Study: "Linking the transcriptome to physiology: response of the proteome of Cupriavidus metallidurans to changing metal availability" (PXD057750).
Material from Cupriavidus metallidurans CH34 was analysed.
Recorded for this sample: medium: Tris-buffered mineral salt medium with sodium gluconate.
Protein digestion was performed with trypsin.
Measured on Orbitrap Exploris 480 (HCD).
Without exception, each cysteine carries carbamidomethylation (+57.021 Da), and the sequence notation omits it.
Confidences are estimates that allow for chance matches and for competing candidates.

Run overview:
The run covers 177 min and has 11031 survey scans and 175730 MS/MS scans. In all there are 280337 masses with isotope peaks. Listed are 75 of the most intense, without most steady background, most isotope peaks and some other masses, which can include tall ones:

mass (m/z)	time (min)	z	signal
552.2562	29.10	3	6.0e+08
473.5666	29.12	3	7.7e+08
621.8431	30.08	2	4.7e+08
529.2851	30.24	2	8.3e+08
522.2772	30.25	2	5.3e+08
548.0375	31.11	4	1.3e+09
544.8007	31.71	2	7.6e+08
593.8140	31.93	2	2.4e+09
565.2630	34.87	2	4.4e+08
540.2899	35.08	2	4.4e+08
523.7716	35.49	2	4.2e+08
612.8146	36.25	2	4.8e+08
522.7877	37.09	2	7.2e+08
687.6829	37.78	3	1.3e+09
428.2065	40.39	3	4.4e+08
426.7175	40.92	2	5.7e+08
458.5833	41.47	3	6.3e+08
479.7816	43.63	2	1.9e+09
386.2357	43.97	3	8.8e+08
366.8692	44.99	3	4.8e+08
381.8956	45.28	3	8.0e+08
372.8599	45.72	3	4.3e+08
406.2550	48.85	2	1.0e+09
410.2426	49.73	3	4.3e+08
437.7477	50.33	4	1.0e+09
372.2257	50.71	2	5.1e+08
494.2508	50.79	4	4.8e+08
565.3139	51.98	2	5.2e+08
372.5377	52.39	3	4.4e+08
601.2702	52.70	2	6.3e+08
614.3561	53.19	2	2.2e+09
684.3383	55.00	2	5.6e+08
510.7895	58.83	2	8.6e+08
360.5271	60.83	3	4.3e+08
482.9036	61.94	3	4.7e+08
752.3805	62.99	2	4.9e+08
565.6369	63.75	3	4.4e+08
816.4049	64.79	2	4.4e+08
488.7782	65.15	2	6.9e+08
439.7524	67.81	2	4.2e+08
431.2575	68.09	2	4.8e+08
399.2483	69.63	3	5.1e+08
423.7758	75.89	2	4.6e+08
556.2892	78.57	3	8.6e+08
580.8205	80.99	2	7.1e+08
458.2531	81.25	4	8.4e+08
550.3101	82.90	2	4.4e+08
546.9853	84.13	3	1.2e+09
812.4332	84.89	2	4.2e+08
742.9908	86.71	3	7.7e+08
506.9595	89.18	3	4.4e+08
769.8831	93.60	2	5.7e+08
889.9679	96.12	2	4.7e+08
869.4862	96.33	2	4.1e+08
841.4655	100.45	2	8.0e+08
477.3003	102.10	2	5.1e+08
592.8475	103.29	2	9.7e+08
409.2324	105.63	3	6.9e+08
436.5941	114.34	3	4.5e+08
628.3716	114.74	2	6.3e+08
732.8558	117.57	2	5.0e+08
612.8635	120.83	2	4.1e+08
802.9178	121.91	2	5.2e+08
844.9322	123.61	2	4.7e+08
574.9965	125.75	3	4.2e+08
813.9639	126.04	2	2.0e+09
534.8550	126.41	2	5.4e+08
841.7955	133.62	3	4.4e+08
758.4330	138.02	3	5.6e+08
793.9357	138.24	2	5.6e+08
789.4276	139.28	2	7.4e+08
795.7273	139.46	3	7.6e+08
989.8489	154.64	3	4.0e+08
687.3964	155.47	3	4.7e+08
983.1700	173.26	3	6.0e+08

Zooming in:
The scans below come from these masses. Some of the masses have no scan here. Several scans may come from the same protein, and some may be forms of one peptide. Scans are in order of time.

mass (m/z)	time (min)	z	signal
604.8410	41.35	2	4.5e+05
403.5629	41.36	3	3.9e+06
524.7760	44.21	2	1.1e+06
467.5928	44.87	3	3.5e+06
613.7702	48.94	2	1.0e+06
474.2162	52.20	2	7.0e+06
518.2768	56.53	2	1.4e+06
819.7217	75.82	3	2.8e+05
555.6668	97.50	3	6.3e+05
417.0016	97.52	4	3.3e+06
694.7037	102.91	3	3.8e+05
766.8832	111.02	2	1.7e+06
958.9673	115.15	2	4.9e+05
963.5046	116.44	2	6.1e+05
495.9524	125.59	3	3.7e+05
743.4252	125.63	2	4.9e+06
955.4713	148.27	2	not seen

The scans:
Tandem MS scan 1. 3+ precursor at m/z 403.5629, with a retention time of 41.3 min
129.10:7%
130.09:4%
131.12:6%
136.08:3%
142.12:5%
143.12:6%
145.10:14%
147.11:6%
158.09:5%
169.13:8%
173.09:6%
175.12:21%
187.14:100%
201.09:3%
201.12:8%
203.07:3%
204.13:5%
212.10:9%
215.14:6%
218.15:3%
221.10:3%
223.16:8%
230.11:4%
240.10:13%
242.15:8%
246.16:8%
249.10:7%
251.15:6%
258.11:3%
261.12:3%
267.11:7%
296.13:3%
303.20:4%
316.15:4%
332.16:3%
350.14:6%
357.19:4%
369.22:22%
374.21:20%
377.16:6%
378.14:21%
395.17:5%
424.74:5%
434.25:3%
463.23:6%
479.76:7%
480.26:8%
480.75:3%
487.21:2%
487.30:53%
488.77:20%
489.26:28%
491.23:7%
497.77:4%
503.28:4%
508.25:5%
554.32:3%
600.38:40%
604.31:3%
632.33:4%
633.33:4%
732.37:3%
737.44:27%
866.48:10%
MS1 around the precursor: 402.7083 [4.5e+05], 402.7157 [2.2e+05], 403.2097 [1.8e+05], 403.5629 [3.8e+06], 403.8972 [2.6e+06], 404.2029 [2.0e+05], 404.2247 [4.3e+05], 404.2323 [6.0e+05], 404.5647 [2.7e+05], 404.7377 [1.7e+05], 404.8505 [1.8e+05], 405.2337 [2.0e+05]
Ions assigned:
* 175.12 = y1+
* 246.16 = y2+
* 374.21 = y3+
* 487.30 = y4+
* 600.38 = y5+
* 737.44 = y6+
* 369.22 = y6++
* 866.48 = y7+
* 497.77 = y8++
* 554.32 = y9++
* 215.14 = b2+
* 158.09 = y1-NH3+
* 357.19 = y3-NH3+
* 424.74 = y7-H2O++
* 488.77 = y8-H2O++
* 489.26 = y8-NH3++
* 187.14 = a2+
* 223.16 = int. HI-CO
* 230.11 = int. QE-CO
* 240.10 = int. QE-H2O
* 242.15 = int. LQ
* 249.10 = int. EH-H2O
* 251.15 = int. HI
* 258.11 = int. QE
* 267.11 = int. EH
* 377.16 = int. QEH-H2O
* 395.17 = int. QEH
* 508.25 = int. LQEH
Call: TLQEHILQAR [confident, 99%]

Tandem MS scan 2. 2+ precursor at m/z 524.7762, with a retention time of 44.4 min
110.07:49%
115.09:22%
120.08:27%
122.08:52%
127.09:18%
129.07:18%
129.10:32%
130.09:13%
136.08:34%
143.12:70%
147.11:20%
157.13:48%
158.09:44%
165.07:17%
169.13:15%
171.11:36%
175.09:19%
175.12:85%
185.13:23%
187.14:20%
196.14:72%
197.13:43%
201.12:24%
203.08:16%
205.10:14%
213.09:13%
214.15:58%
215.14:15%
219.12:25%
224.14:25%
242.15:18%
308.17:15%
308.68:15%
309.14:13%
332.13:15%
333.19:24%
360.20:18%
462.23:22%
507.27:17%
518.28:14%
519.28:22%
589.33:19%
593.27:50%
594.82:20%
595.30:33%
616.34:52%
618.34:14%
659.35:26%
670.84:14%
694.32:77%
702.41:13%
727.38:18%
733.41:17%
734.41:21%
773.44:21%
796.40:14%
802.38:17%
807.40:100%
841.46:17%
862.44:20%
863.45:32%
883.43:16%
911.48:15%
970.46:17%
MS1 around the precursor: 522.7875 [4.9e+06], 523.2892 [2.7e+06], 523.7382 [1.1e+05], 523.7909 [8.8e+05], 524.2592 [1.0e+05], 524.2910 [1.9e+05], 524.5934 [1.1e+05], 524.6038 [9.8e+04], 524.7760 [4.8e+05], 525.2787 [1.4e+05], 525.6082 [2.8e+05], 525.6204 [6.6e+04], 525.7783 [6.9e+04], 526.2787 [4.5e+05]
Ions assigned:
* 175.12 = y1+
* 333.19 = y3+
* 462.23 = y4+
* 593.27 = y5+
* 694.32 = y6+
* 807.40 = y7+
* 242.15 = b2+
* 158.09 = y1-NH3+
* 224.14 = b2-H2O+
* 214.15 = a2+
* 332.13 = int. MEA
Call: QILTMEASR [confident, 99%]

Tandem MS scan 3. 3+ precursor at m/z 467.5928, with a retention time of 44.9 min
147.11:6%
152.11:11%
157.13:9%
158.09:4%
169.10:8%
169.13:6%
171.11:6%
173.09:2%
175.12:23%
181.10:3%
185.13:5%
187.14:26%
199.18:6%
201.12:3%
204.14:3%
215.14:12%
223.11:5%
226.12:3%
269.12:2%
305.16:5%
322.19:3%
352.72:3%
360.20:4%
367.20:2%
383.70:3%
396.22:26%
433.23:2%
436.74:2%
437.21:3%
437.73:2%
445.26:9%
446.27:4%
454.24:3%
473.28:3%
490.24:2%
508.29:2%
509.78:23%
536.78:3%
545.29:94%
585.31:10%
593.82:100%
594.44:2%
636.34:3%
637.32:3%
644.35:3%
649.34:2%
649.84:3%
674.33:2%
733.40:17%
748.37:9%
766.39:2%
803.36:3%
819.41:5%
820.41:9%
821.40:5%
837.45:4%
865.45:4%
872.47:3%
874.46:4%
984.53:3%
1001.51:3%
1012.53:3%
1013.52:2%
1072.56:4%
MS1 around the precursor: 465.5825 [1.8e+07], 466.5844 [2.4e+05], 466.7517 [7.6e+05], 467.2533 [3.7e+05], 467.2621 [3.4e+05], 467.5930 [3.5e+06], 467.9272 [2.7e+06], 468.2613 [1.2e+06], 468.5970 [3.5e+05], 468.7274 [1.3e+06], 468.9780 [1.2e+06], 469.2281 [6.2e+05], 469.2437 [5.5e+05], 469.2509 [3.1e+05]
Ions assigned:
* 175.12 = y1+
* 322.19 = y2+
* 508.29 = y4+
* 733.40 = y6+
* 367.20 = y6++
* 445.26 = y7++
* 509.78 = y8++
* 545.29 = y9++
* 593.82 = y10++
* 396.22 = y10+++
* 644.35 = y11++
* 215.14 = b2+
* 158.09 = y1-NH3+
* 305.16 = y2-NH3+
* 872.47 = y7-NH3+
* 436.74 = y7-NH3++
* 1001.51 = y8-NH3+
* 1072.56 = y9-NH3+
* 536.78 = y9-NH3++
* 585.31 = y10-NH3++
* 187.14 = a2+
* 169.10 = int. PA
* 226.12 = int. PQ
* 454.24 = int. PAER
Call: LTPAERPQSVFR [confident, 99%]

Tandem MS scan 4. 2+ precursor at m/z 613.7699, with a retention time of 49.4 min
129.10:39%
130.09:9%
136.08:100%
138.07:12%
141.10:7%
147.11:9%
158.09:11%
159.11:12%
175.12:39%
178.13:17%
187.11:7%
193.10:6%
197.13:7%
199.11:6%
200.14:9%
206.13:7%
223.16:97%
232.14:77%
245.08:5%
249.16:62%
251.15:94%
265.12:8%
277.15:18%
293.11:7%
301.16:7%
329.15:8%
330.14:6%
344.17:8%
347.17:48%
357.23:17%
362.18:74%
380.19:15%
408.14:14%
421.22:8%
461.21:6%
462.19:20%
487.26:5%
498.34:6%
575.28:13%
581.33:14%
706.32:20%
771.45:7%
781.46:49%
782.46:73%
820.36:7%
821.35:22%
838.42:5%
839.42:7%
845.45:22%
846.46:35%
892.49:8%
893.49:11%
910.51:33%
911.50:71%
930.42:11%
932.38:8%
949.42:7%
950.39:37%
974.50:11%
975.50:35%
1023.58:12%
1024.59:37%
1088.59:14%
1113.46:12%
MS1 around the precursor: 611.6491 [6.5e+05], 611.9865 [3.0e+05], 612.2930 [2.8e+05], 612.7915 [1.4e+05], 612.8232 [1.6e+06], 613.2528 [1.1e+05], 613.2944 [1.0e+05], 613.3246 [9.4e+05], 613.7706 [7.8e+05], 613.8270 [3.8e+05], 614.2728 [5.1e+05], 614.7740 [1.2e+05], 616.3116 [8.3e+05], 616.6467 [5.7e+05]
Ions assigned: no assignments
Call: not identified

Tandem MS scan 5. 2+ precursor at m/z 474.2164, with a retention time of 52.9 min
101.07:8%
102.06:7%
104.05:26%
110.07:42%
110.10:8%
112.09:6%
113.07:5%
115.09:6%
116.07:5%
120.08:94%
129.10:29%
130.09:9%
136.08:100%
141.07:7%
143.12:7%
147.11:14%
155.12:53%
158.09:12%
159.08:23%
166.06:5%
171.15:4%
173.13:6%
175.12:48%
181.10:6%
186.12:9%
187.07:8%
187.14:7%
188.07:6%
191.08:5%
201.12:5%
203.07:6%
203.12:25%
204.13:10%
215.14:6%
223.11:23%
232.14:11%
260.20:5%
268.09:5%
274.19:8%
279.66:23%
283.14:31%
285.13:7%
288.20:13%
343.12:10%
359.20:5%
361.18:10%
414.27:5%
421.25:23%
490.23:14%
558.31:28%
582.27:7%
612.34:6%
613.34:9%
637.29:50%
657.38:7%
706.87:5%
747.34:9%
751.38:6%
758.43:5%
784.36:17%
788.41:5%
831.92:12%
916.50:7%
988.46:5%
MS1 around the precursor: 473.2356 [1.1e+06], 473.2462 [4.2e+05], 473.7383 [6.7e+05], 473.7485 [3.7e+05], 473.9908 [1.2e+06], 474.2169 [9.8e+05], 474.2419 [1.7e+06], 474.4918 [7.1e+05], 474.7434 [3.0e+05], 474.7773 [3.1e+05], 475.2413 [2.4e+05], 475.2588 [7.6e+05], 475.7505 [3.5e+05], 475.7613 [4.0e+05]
Ions assigned:
* 175.12 = y1+
* 232.14 = y2+
* 361.18 = y3+
* 490.23 = y4+
* 637.29 = y5+
* 784.36 = y6+
* 158.09 = y1-NH3+
* 283.14 = a2+
* 102.06 = imm. E
* 112.09 = imm. R-NH3
* 120.08 = imm. F
* 136.08 = imm. Y
Call: YFFEEGR [confident, 99%]

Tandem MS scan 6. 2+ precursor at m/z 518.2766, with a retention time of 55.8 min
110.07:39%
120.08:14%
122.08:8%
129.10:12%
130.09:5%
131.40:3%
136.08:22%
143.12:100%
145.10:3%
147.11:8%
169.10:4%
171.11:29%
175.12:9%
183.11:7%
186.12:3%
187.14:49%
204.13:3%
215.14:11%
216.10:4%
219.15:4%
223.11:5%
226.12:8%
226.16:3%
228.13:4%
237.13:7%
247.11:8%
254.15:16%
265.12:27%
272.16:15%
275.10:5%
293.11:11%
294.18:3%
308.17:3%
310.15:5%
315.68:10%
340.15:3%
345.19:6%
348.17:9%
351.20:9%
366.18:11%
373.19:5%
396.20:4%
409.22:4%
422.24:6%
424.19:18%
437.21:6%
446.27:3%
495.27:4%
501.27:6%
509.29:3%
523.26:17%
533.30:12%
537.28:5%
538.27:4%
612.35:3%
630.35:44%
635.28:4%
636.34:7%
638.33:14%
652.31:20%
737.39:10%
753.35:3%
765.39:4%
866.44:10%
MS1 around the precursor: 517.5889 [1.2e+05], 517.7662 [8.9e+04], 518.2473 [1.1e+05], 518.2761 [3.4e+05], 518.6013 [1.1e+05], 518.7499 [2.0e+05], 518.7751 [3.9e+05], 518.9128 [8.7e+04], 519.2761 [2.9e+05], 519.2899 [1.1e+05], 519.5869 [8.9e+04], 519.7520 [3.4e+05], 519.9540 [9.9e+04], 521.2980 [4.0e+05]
Ions assigned:
* 175.12 = y1+
* 446.27 = y4+
* 533.30 = y5+
* 630.35 = y6+
* 315.68 = y6++
* 293.11 = b2+
* 612.35 = y6-H2O+
* 275.10 = b2-H2O+
* 265.12 = a2+
* 254.15 = int. SLA-H2O
* 272.16 = int. SLA
* 136.08 = imm. Y
Call: EYLPSSLAR [confident, 98%]

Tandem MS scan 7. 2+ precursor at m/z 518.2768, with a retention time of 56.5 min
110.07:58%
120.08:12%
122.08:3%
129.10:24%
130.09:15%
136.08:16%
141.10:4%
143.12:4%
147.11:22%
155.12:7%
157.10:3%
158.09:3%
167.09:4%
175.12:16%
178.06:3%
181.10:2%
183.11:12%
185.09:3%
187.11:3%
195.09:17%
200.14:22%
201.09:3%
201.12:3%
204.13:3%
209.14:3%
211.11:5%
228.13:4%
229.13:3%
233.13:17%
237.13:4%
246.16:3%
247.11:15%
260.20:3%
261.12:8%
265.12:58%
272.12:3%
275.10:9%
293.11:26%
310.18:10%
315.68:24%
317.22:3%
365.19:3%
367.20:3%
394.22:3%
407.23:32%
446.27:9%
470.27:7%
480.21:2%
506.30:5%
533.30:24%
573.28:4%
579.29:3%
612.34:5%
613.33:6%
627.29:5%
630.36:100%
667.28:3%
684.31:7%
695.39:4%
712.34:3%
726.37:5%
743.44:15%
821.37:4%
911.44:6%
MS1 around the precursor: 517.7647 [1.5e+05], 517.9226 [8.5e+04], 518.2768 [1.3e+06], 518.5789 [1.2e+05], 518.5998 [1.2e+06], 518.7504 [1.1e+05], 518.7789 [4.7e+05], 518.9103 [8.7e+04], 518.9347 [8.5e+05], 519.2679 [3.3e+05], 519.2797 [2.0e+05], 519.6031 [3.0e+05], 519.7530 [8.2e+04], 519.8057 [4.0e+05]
The same precursor as scan 6. Recurring here: that scan's b2+, y1+, y4+, y5+, y6+ and y6++.
Ions assigned:
* 175.12 = y1+
* 246.16 = y2+
* 446.27 = y4+
* 533.30 = y5+
* 630.36 = y6+
* 315.68 = y6++
* 743.44 = y7+
* 293.11 = b2+
* 158.09 = y1-NH3+
* 229.13 = y2-NH3+
* 612.34 = y6-H2O+
* 613.33 = y6-NH3+
* 275.10 = b2-H2O+
* 265.12 = a2+
* 157.10 = int. PS-CO
* 183.11 = int. SL-H2O
* 185.09 = int. PS
* 201.12 = int. SL
* 272.12 = int. PSS
* 136.08 = imm. Y
Call: EYLPSSLAR [confident, 99%]

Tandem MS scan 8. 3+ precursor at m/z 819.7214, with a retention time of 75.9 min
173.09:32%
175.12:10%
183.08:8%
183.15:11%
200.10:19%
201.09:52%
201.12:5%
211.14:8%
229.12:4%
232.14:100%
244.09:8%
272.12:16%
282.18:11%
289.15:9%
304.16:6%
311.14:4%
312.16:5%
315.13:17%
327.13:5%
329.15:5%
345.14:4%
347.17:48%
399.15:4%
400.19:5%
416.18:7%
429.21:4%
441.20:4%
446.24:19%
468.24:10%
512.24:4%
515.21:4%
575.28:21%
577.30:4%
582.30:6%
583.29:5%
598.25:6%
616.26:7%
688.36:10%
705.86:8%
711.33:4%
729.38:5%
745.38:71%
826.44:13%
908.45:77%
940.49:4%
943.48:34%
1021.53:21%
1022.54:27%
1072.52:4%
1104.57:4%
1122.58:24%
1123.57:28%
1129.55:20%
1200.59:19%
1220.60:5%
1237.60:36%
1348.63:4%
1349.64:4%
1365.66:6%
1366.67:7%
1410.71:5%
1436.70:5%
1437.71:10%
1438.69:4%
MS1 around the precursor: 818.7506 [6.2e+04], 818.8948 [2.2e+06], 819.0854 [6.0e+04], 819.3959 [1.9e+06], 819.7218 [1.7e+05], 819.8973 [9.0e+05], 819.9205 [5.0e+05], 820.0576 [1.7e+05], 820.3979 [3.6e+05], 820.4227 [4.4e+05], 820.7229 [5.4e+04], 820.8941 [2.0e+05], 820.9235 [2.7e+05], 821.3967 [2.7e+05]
Ions assigned:
* 175.12 = y1+
* 304.16 = y2+
* 729.38 = y7+
* 826.44 = y8+
* 940.49 = y9+
* 244.09 = b2+
Call: DQSNALGEQSAAAMAANPAGPVTER as its M+1 isotope [possible, 45%]; else another sequence or form [possible, 55%]

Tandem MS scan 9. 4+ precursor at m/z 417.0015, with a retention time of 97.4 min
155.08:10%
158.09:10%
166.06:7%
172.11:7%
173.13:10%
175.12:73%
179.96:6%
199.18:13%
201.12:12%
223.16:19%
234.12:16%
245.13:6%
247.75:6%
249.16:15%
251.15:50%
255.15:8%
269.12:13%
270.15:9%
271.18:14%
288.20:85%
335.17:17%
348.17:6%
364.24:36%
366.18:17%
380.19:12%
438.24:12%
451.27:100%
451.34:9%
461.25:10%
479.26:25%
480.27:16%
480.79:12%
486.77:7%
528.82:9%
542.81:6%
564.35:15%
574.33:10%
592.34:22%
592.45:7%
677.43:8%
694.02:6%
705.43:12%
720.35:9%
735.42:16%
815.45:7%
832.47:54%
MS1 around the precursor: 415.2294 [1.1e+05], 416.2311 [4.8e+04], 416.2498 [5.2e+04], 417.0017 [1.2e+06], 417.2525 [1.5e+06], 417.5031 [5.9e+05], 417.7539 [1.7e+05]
Ions assigned:
* 175.12 = y1+
* 288.20 = y2+
* 451.27 = y3+
* 564.35 = y4+
* 735.42 = y6+
* 832.47 = y7+
* 480.79 = y8++
* 480.27 = y12+++
* 364.24 = b3+
* 592.34 = b5+
* 705.43 = b6+
* 158.09 = y1-NH3+
* 271.18 = y2-NH3+
* 815.45 = y7-NH3+
* 528.82 = y9-NH3++
* 574.33 = b5-H2O+
* 542.81 = b10-NH3++
* 199.18 = a2+
* 677.43 = a6+
* 155.08 = int. PG
* 223.16 = int. LH-CO
* 251.15 = int. LH
* 269.12 = int. PGN
* 366.18 = int. HLD
* 479.26 = int. LHLD
Call: LLHLDIKPGNIYLR [confident, 99%]

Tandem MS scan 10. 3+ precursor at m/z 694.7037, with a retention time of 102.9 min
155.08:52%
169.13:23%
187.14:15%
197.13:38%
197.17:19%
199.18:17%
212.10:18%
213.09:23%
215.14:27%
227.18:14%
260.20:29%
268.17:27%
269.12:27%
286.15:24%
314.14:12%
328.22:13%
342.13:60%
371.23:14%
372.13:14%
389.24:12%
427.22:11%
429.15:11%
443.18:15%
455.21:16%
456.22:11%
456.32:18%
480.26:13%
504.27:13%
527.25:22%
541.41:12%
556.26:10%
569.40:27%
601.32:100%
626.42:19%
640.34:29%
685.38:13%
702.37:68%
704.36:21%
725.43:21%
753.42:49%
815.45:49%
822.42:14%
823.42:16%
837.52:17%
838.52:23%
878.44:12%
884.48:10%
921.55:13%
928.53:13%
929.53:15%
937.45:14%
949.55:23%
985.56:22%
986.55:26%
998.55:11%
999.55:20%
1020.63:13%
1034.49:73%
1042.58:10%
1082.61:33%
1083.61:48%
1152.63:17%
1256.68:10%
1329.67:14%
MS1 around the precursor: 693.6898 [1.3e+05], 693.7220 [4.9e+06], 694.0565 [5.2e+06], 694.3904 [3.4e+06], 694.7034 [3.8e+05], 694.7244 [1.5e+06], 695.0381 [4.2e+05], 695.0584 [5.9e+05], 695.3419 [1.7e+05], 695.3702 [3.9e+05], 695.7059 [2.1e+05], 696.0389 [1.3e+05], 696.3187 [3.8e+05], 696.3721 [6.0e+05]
Ions assigned:
* 480.26 = y4+
* 822.42 = y7+
* 937.45 = y8+
* 1034.49 = y9+
* 1329.67 = y12+
* 527.25 = b5+
* 640.34 = b6+
* 753.42 = b7+
* 949.55 = b9+
* 725.43 = a7+
* 921.55 = a9+
Call: RSPGELIPVVPDENVASFR [probable, 90%]

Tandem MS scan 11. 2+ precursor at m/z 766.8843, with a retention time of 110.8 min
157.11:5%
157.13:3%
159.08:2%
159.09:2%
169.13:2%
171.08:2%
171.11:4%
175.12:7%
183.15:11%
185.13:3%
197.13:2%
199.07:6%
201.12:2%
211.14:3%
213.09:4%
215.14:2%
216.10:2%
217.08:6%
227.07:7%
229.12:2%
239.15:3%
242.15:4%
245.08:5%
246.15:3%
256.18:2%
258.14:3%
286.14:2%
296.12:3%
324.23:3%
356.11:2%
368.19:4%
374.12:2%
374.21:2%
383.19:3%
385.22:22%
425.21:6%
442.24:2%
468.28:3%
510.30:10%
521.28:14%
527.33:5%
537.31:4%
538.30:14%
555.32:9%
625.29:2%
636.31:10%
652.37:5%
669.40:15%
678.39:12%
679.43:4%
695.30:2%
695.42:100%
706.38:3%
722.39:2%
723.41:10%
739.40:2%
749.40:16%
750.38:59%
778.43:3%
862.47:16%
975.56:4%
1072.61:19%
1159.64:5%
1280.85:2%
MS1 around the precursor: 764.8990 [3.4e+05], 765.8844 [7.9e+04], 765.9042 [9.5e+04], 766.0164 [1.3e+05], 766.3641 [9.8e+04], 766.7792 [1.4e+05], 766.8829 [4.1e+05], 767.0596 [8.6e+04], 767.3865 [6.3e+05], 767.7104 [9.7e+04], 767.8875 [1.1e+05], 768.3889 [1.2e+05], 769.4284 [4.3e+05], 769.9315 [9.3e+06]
Ions assigned:
* 175.12 = y1+
* 246.15 = y2+
* 374.21 = y4+
* 521.28 = y5+
* 636.31 = y6+
* 749.40 = y7+
* 862.47 = y8+
* 975.56 = y9+
* 1072.61 = y10+
* 1159.64 = y11+
* 245.08 = b2+
* 374.12 = b3+
* 157.11 = y1-H2O+
* 227.07 = b2-H2O+
* 356.11 = b3-H2O+
* 217.08 = a2+
* 324.23 = int. PIL
Call: EDESPILLDFGAAR [confident, 99%]

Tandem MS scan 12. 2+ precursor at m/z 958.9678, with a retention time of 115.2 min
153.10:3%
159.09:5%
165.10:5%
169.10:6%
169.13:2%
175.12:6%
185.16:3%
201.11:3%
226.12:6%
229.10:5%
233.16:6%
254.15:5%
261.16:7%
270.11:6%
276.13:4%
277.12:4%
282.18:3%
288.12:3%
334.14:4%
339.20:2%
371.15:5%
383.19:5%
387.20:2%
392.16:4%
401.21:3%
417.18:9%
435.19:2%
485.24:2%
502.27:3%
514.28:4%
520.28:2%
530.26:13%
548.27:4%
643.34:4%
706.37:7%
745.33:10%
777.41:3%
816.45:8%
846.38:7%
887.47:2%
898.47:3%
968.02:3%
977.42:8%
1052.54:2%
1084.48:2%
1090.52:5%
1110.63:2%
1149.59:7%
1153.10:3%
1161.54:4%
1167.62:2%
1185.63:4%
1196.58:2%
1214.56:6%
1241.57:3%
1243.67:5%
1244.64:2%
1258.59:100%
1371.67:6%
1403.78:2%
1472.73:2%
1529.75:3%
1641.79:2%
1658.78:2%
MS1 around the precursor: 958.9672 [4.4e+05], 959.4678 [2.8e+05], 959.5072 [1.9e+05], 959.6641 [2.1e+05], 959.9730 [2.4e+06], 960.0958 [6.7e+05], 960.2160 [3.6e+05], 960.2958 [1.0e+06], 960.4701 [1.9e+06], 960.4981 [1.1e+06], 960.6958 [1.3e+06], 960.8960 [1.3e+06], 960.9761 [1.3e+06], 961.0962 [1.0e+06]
Ions assigned:
* 706.37 = y6+
* 777.41 = y7+
* 1052.54 = y10+
* 1149.59 = y11+
* 1641.79 = y15+
* 276.13 = b2+
Call: FQPMYTPGFAAPELYGK [probable, 90%]

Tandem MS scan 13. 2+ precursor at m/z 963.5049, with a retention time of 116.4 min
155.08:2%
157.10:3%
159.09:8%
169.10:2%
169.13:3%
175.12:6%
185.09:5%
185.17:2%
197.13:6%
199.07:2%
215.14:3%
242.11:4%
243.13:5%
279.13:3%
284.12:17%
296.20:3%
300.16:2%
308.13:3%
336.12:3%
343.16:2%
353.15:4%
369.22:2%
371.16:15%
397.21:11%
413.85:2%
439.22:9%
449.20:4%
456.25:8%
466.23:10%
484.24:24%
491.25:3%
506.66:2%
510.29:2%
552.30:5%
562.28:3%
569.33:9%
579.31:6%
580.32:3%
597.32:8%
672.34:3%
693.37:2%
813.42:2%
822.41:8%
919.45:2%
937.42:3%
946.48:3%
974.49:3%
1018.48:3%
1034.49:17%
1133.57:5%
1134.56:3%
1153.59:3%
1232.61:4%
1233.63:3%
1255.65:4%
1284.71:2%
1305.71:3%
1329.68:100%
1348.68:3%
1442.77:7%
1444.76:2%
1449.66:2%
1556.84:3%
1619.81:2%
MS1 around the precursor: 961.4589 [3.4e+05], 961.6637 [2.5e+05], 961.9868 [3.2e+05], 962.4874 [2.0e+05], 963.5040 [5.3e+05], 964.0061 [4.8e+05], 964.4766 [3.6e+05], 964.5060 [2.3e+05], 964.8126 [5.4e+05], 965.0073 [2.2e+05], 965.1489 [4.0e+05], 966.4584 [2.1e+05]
Compared with scan 10, the neutral mass is about 156.09 Da lighter. Shared peaks include scan 10's y7+, y9+ and y12+. Moved by the same mass: that scan's b5+ to 371.16 (b4+ here), b6+ to 484.24 (b5+ here), b7+ to 597.32 (b6+ here).
Ions assigned:
* 175.12 = y1+
* 693.37 = y6+
* 822.41 = y7+
* 1034.49 = y9+
* 1133.57 = y10+
* 1232.61 = y11+
* 1329.68 = y12+
* 1442.77 = y13+
* 185.09 = b2+
* 242.11 = b3+
* 371.16 = b4+
* 484.24 = b5+
* 597.32 = b6+
* 1233.63 = b12+
* 353.15 = b4-H2O+
* 466.23 = b5-H2O+
* 579.31 = b6-H2O+
* 157.10 = a2+
* 343.16 = a4+
* 456.25 = a5+
* 569.33 = a6+
* 155.08 = int. PG
* 169.13 = int. PV-CO
* 197.13 = int. PV
* 215.14 = int. EL-CO
* 243.13 = int. EL
* 284.12 = int. PGE
* 296.20 = int. PVV
* 300.16 = int. GEL
* 397.21 = int. PGEL
* 510.29 = int. PGELI
Call: SPGELIPVVPDENVASFR [confident, 99%]
Likely interfering peptide: AKLEFQGAEPAWQSPDAFAATIASEQK [z=3] - y4+ 491.25, y5+ 562.28, b9+ 974.49, y13+ 1348.68

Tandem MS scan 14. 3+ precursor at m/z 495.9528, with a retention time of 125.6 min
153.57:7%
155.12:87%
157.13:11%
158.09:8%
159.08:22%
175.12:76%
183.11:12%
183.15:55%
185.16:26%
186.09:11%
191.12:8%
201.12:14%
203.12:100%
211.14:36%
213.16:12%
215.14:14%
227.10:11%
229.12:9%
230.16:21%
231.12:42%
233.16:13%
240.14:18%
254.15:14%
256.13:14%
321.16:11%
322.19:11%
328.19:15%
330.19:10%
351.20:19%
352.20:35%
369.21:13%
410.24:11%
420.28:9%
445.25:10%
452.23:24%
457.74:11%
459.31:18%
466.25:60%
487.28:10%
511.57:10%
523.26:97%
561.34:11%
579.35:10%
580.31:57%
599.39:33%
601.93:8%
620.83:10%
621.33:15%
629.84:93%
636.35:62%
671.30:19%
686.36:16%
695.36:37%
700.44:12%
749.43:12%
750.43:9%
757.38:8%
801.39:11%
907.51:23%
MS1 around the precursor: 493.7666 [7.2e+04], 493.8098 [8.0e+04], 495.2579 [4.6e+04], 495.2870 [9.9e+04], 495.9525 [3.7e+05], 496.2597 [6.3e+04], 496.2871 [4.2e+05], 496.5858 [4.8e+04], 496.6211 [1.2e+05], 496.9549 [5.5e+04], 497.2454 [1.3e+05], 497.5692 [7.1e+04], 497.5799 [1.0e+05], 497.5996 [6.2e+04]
Ions assigned:
* 175.12 = y1+
* 452.23 = y3+
* 523.26 = y4+
* 636.35 = y5+
* 749.43 = y6+
* 907.51 = y8+
* 159.08 = b2+
* 256.13 = b3+
* 369.21 = b4+
* 579.35 = b6+
* 158.09 = y1-NH3+
* 321.16 = y2-NH3+
* 445.25 = y8-H2O++
* 351.20 = b4-H2O+
* 561.34 = b6-H2O+
Call: SAPLPIGTLLANYR [confident, 99%]

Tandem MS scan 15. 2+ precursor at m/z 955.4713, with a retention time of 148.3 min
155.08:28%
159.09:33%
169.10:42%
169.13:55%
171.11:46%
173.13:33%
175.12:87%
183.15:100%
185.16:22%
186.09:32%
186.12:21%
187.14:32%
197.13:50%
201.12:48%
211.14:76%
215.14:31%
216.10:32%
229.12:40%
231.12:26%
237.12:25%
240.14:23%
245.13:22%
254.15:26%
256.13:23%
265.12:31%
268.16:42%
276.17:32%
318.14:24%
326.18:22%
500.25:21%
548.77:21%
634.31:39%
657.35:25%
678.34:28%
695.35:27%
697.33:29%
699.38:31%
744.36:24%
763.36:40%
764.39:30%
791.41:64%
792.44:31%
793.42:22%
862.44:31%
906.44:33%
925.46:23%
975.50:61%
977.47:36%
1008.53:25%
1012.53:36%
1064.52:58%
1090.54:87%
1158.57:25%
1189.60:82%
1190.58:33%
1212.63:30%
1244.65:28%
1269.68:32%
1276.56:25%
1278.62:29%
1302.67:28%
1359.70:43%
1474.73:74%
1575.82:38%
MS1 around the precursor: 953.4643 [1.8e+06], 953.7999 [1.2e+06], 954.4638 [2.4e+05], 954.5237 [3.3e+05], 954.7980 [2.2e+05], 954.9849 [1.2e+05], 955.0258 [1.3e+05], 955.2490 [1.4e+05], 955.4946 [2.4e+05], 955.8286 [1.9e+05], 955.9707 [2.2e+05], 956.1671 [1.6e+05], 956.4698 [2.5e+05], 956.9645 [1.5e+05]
Ions assigned:
* 175.12 = y1+
* 634.31 = y4+
* 763.36 = y5+
* 862.44 = y6+
* 975.50 = y7+
* 1090.54 = y8+
* 1189.60 = y9+
* 1302.67 = y10+
* 1359.70 = y11+
* 155.08 = b2-H2O+
* 318.14 = b3-H2O+
* 159.09 = imm. W
Call: ATYTNGLVDLVEWCLR [probable, 90%]

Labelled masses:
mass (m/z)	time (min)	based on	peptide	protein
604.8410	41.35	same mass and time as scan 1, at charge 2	TLQEHILQAR	Serine/threonine protein kinase (Q1LQ36)
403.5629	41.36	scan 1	TLQEHILQAR	Serine/threonine protein kinase (Q1LQ36)
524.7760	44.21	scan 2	QILTMEASR	Serine/threonine protein kinase (Q1LQ36)
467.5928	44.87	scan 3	LTPAERPQSVFR	Serine/threonine protein kinase (Q1LQ36)
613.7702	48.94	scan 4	no label	-
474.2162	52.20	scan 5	YFFEEGR	Serine/threonine protein kinase (Q1LQ36)
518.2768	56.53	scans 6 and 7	EYLPSSLAR	Serine/threonine protein kinase (Q1LQ36)
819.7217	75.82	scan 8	DQSNALGEQSAAAMAANPAGPVTER as its M+1 isotope (only a guess)	Serine/threonine protein kinase (Q1LQ36), if the peptide is right
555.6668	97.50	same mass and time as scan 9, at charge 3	LLHLDIKPGNIYLR	Serine/threonine protein kinase (Q1LQ36)
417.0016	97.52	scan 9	LLHLDIKPGNIYLR	Serine/threonine protein kinase (Q1LQ36)
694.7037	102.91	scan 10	RSPGELIPVVPDENVASFR	Serine/threonine protein kinase (Q1LQ36)
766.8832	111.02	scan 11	EDESPILLDFGAAR	Serine/threonine protein kinase (Q1LQ36)
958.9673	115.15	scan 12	FQPMYTPGFAAPELYGK	Serine/threonine protein kinase (Q1LQ36)
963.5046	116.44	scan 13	SPGELIPVVPDENVASFR	Serine/threonine protein kinase (Q1LQ36)
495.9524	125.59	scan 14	SAPLPIGTLLANYR	Serine/threonine protein kinase (Q1LQ36)
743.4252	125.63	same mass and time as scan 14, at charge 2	SAPLPIGTLLANYR	Serine/threonine protein kinase (Q1LQ36)
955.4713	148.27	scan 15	ATYTNGLVDLVEWCLR	Serine/threonine protein kinase (Q1LQ36)

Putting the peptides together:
- Scans 1, 2, 3, 5, 6, 7, 9, 10, 11, 12, 13, 14 and 15: 12 peptides of Serine/threonine protein kinase (Rmet_0854, Q1LQ36). These scans cover residues 12-25, 53-80, 85-91, 125-134, 166-219 and 266-293 of its 353 residues. Scan 8 may belong here too.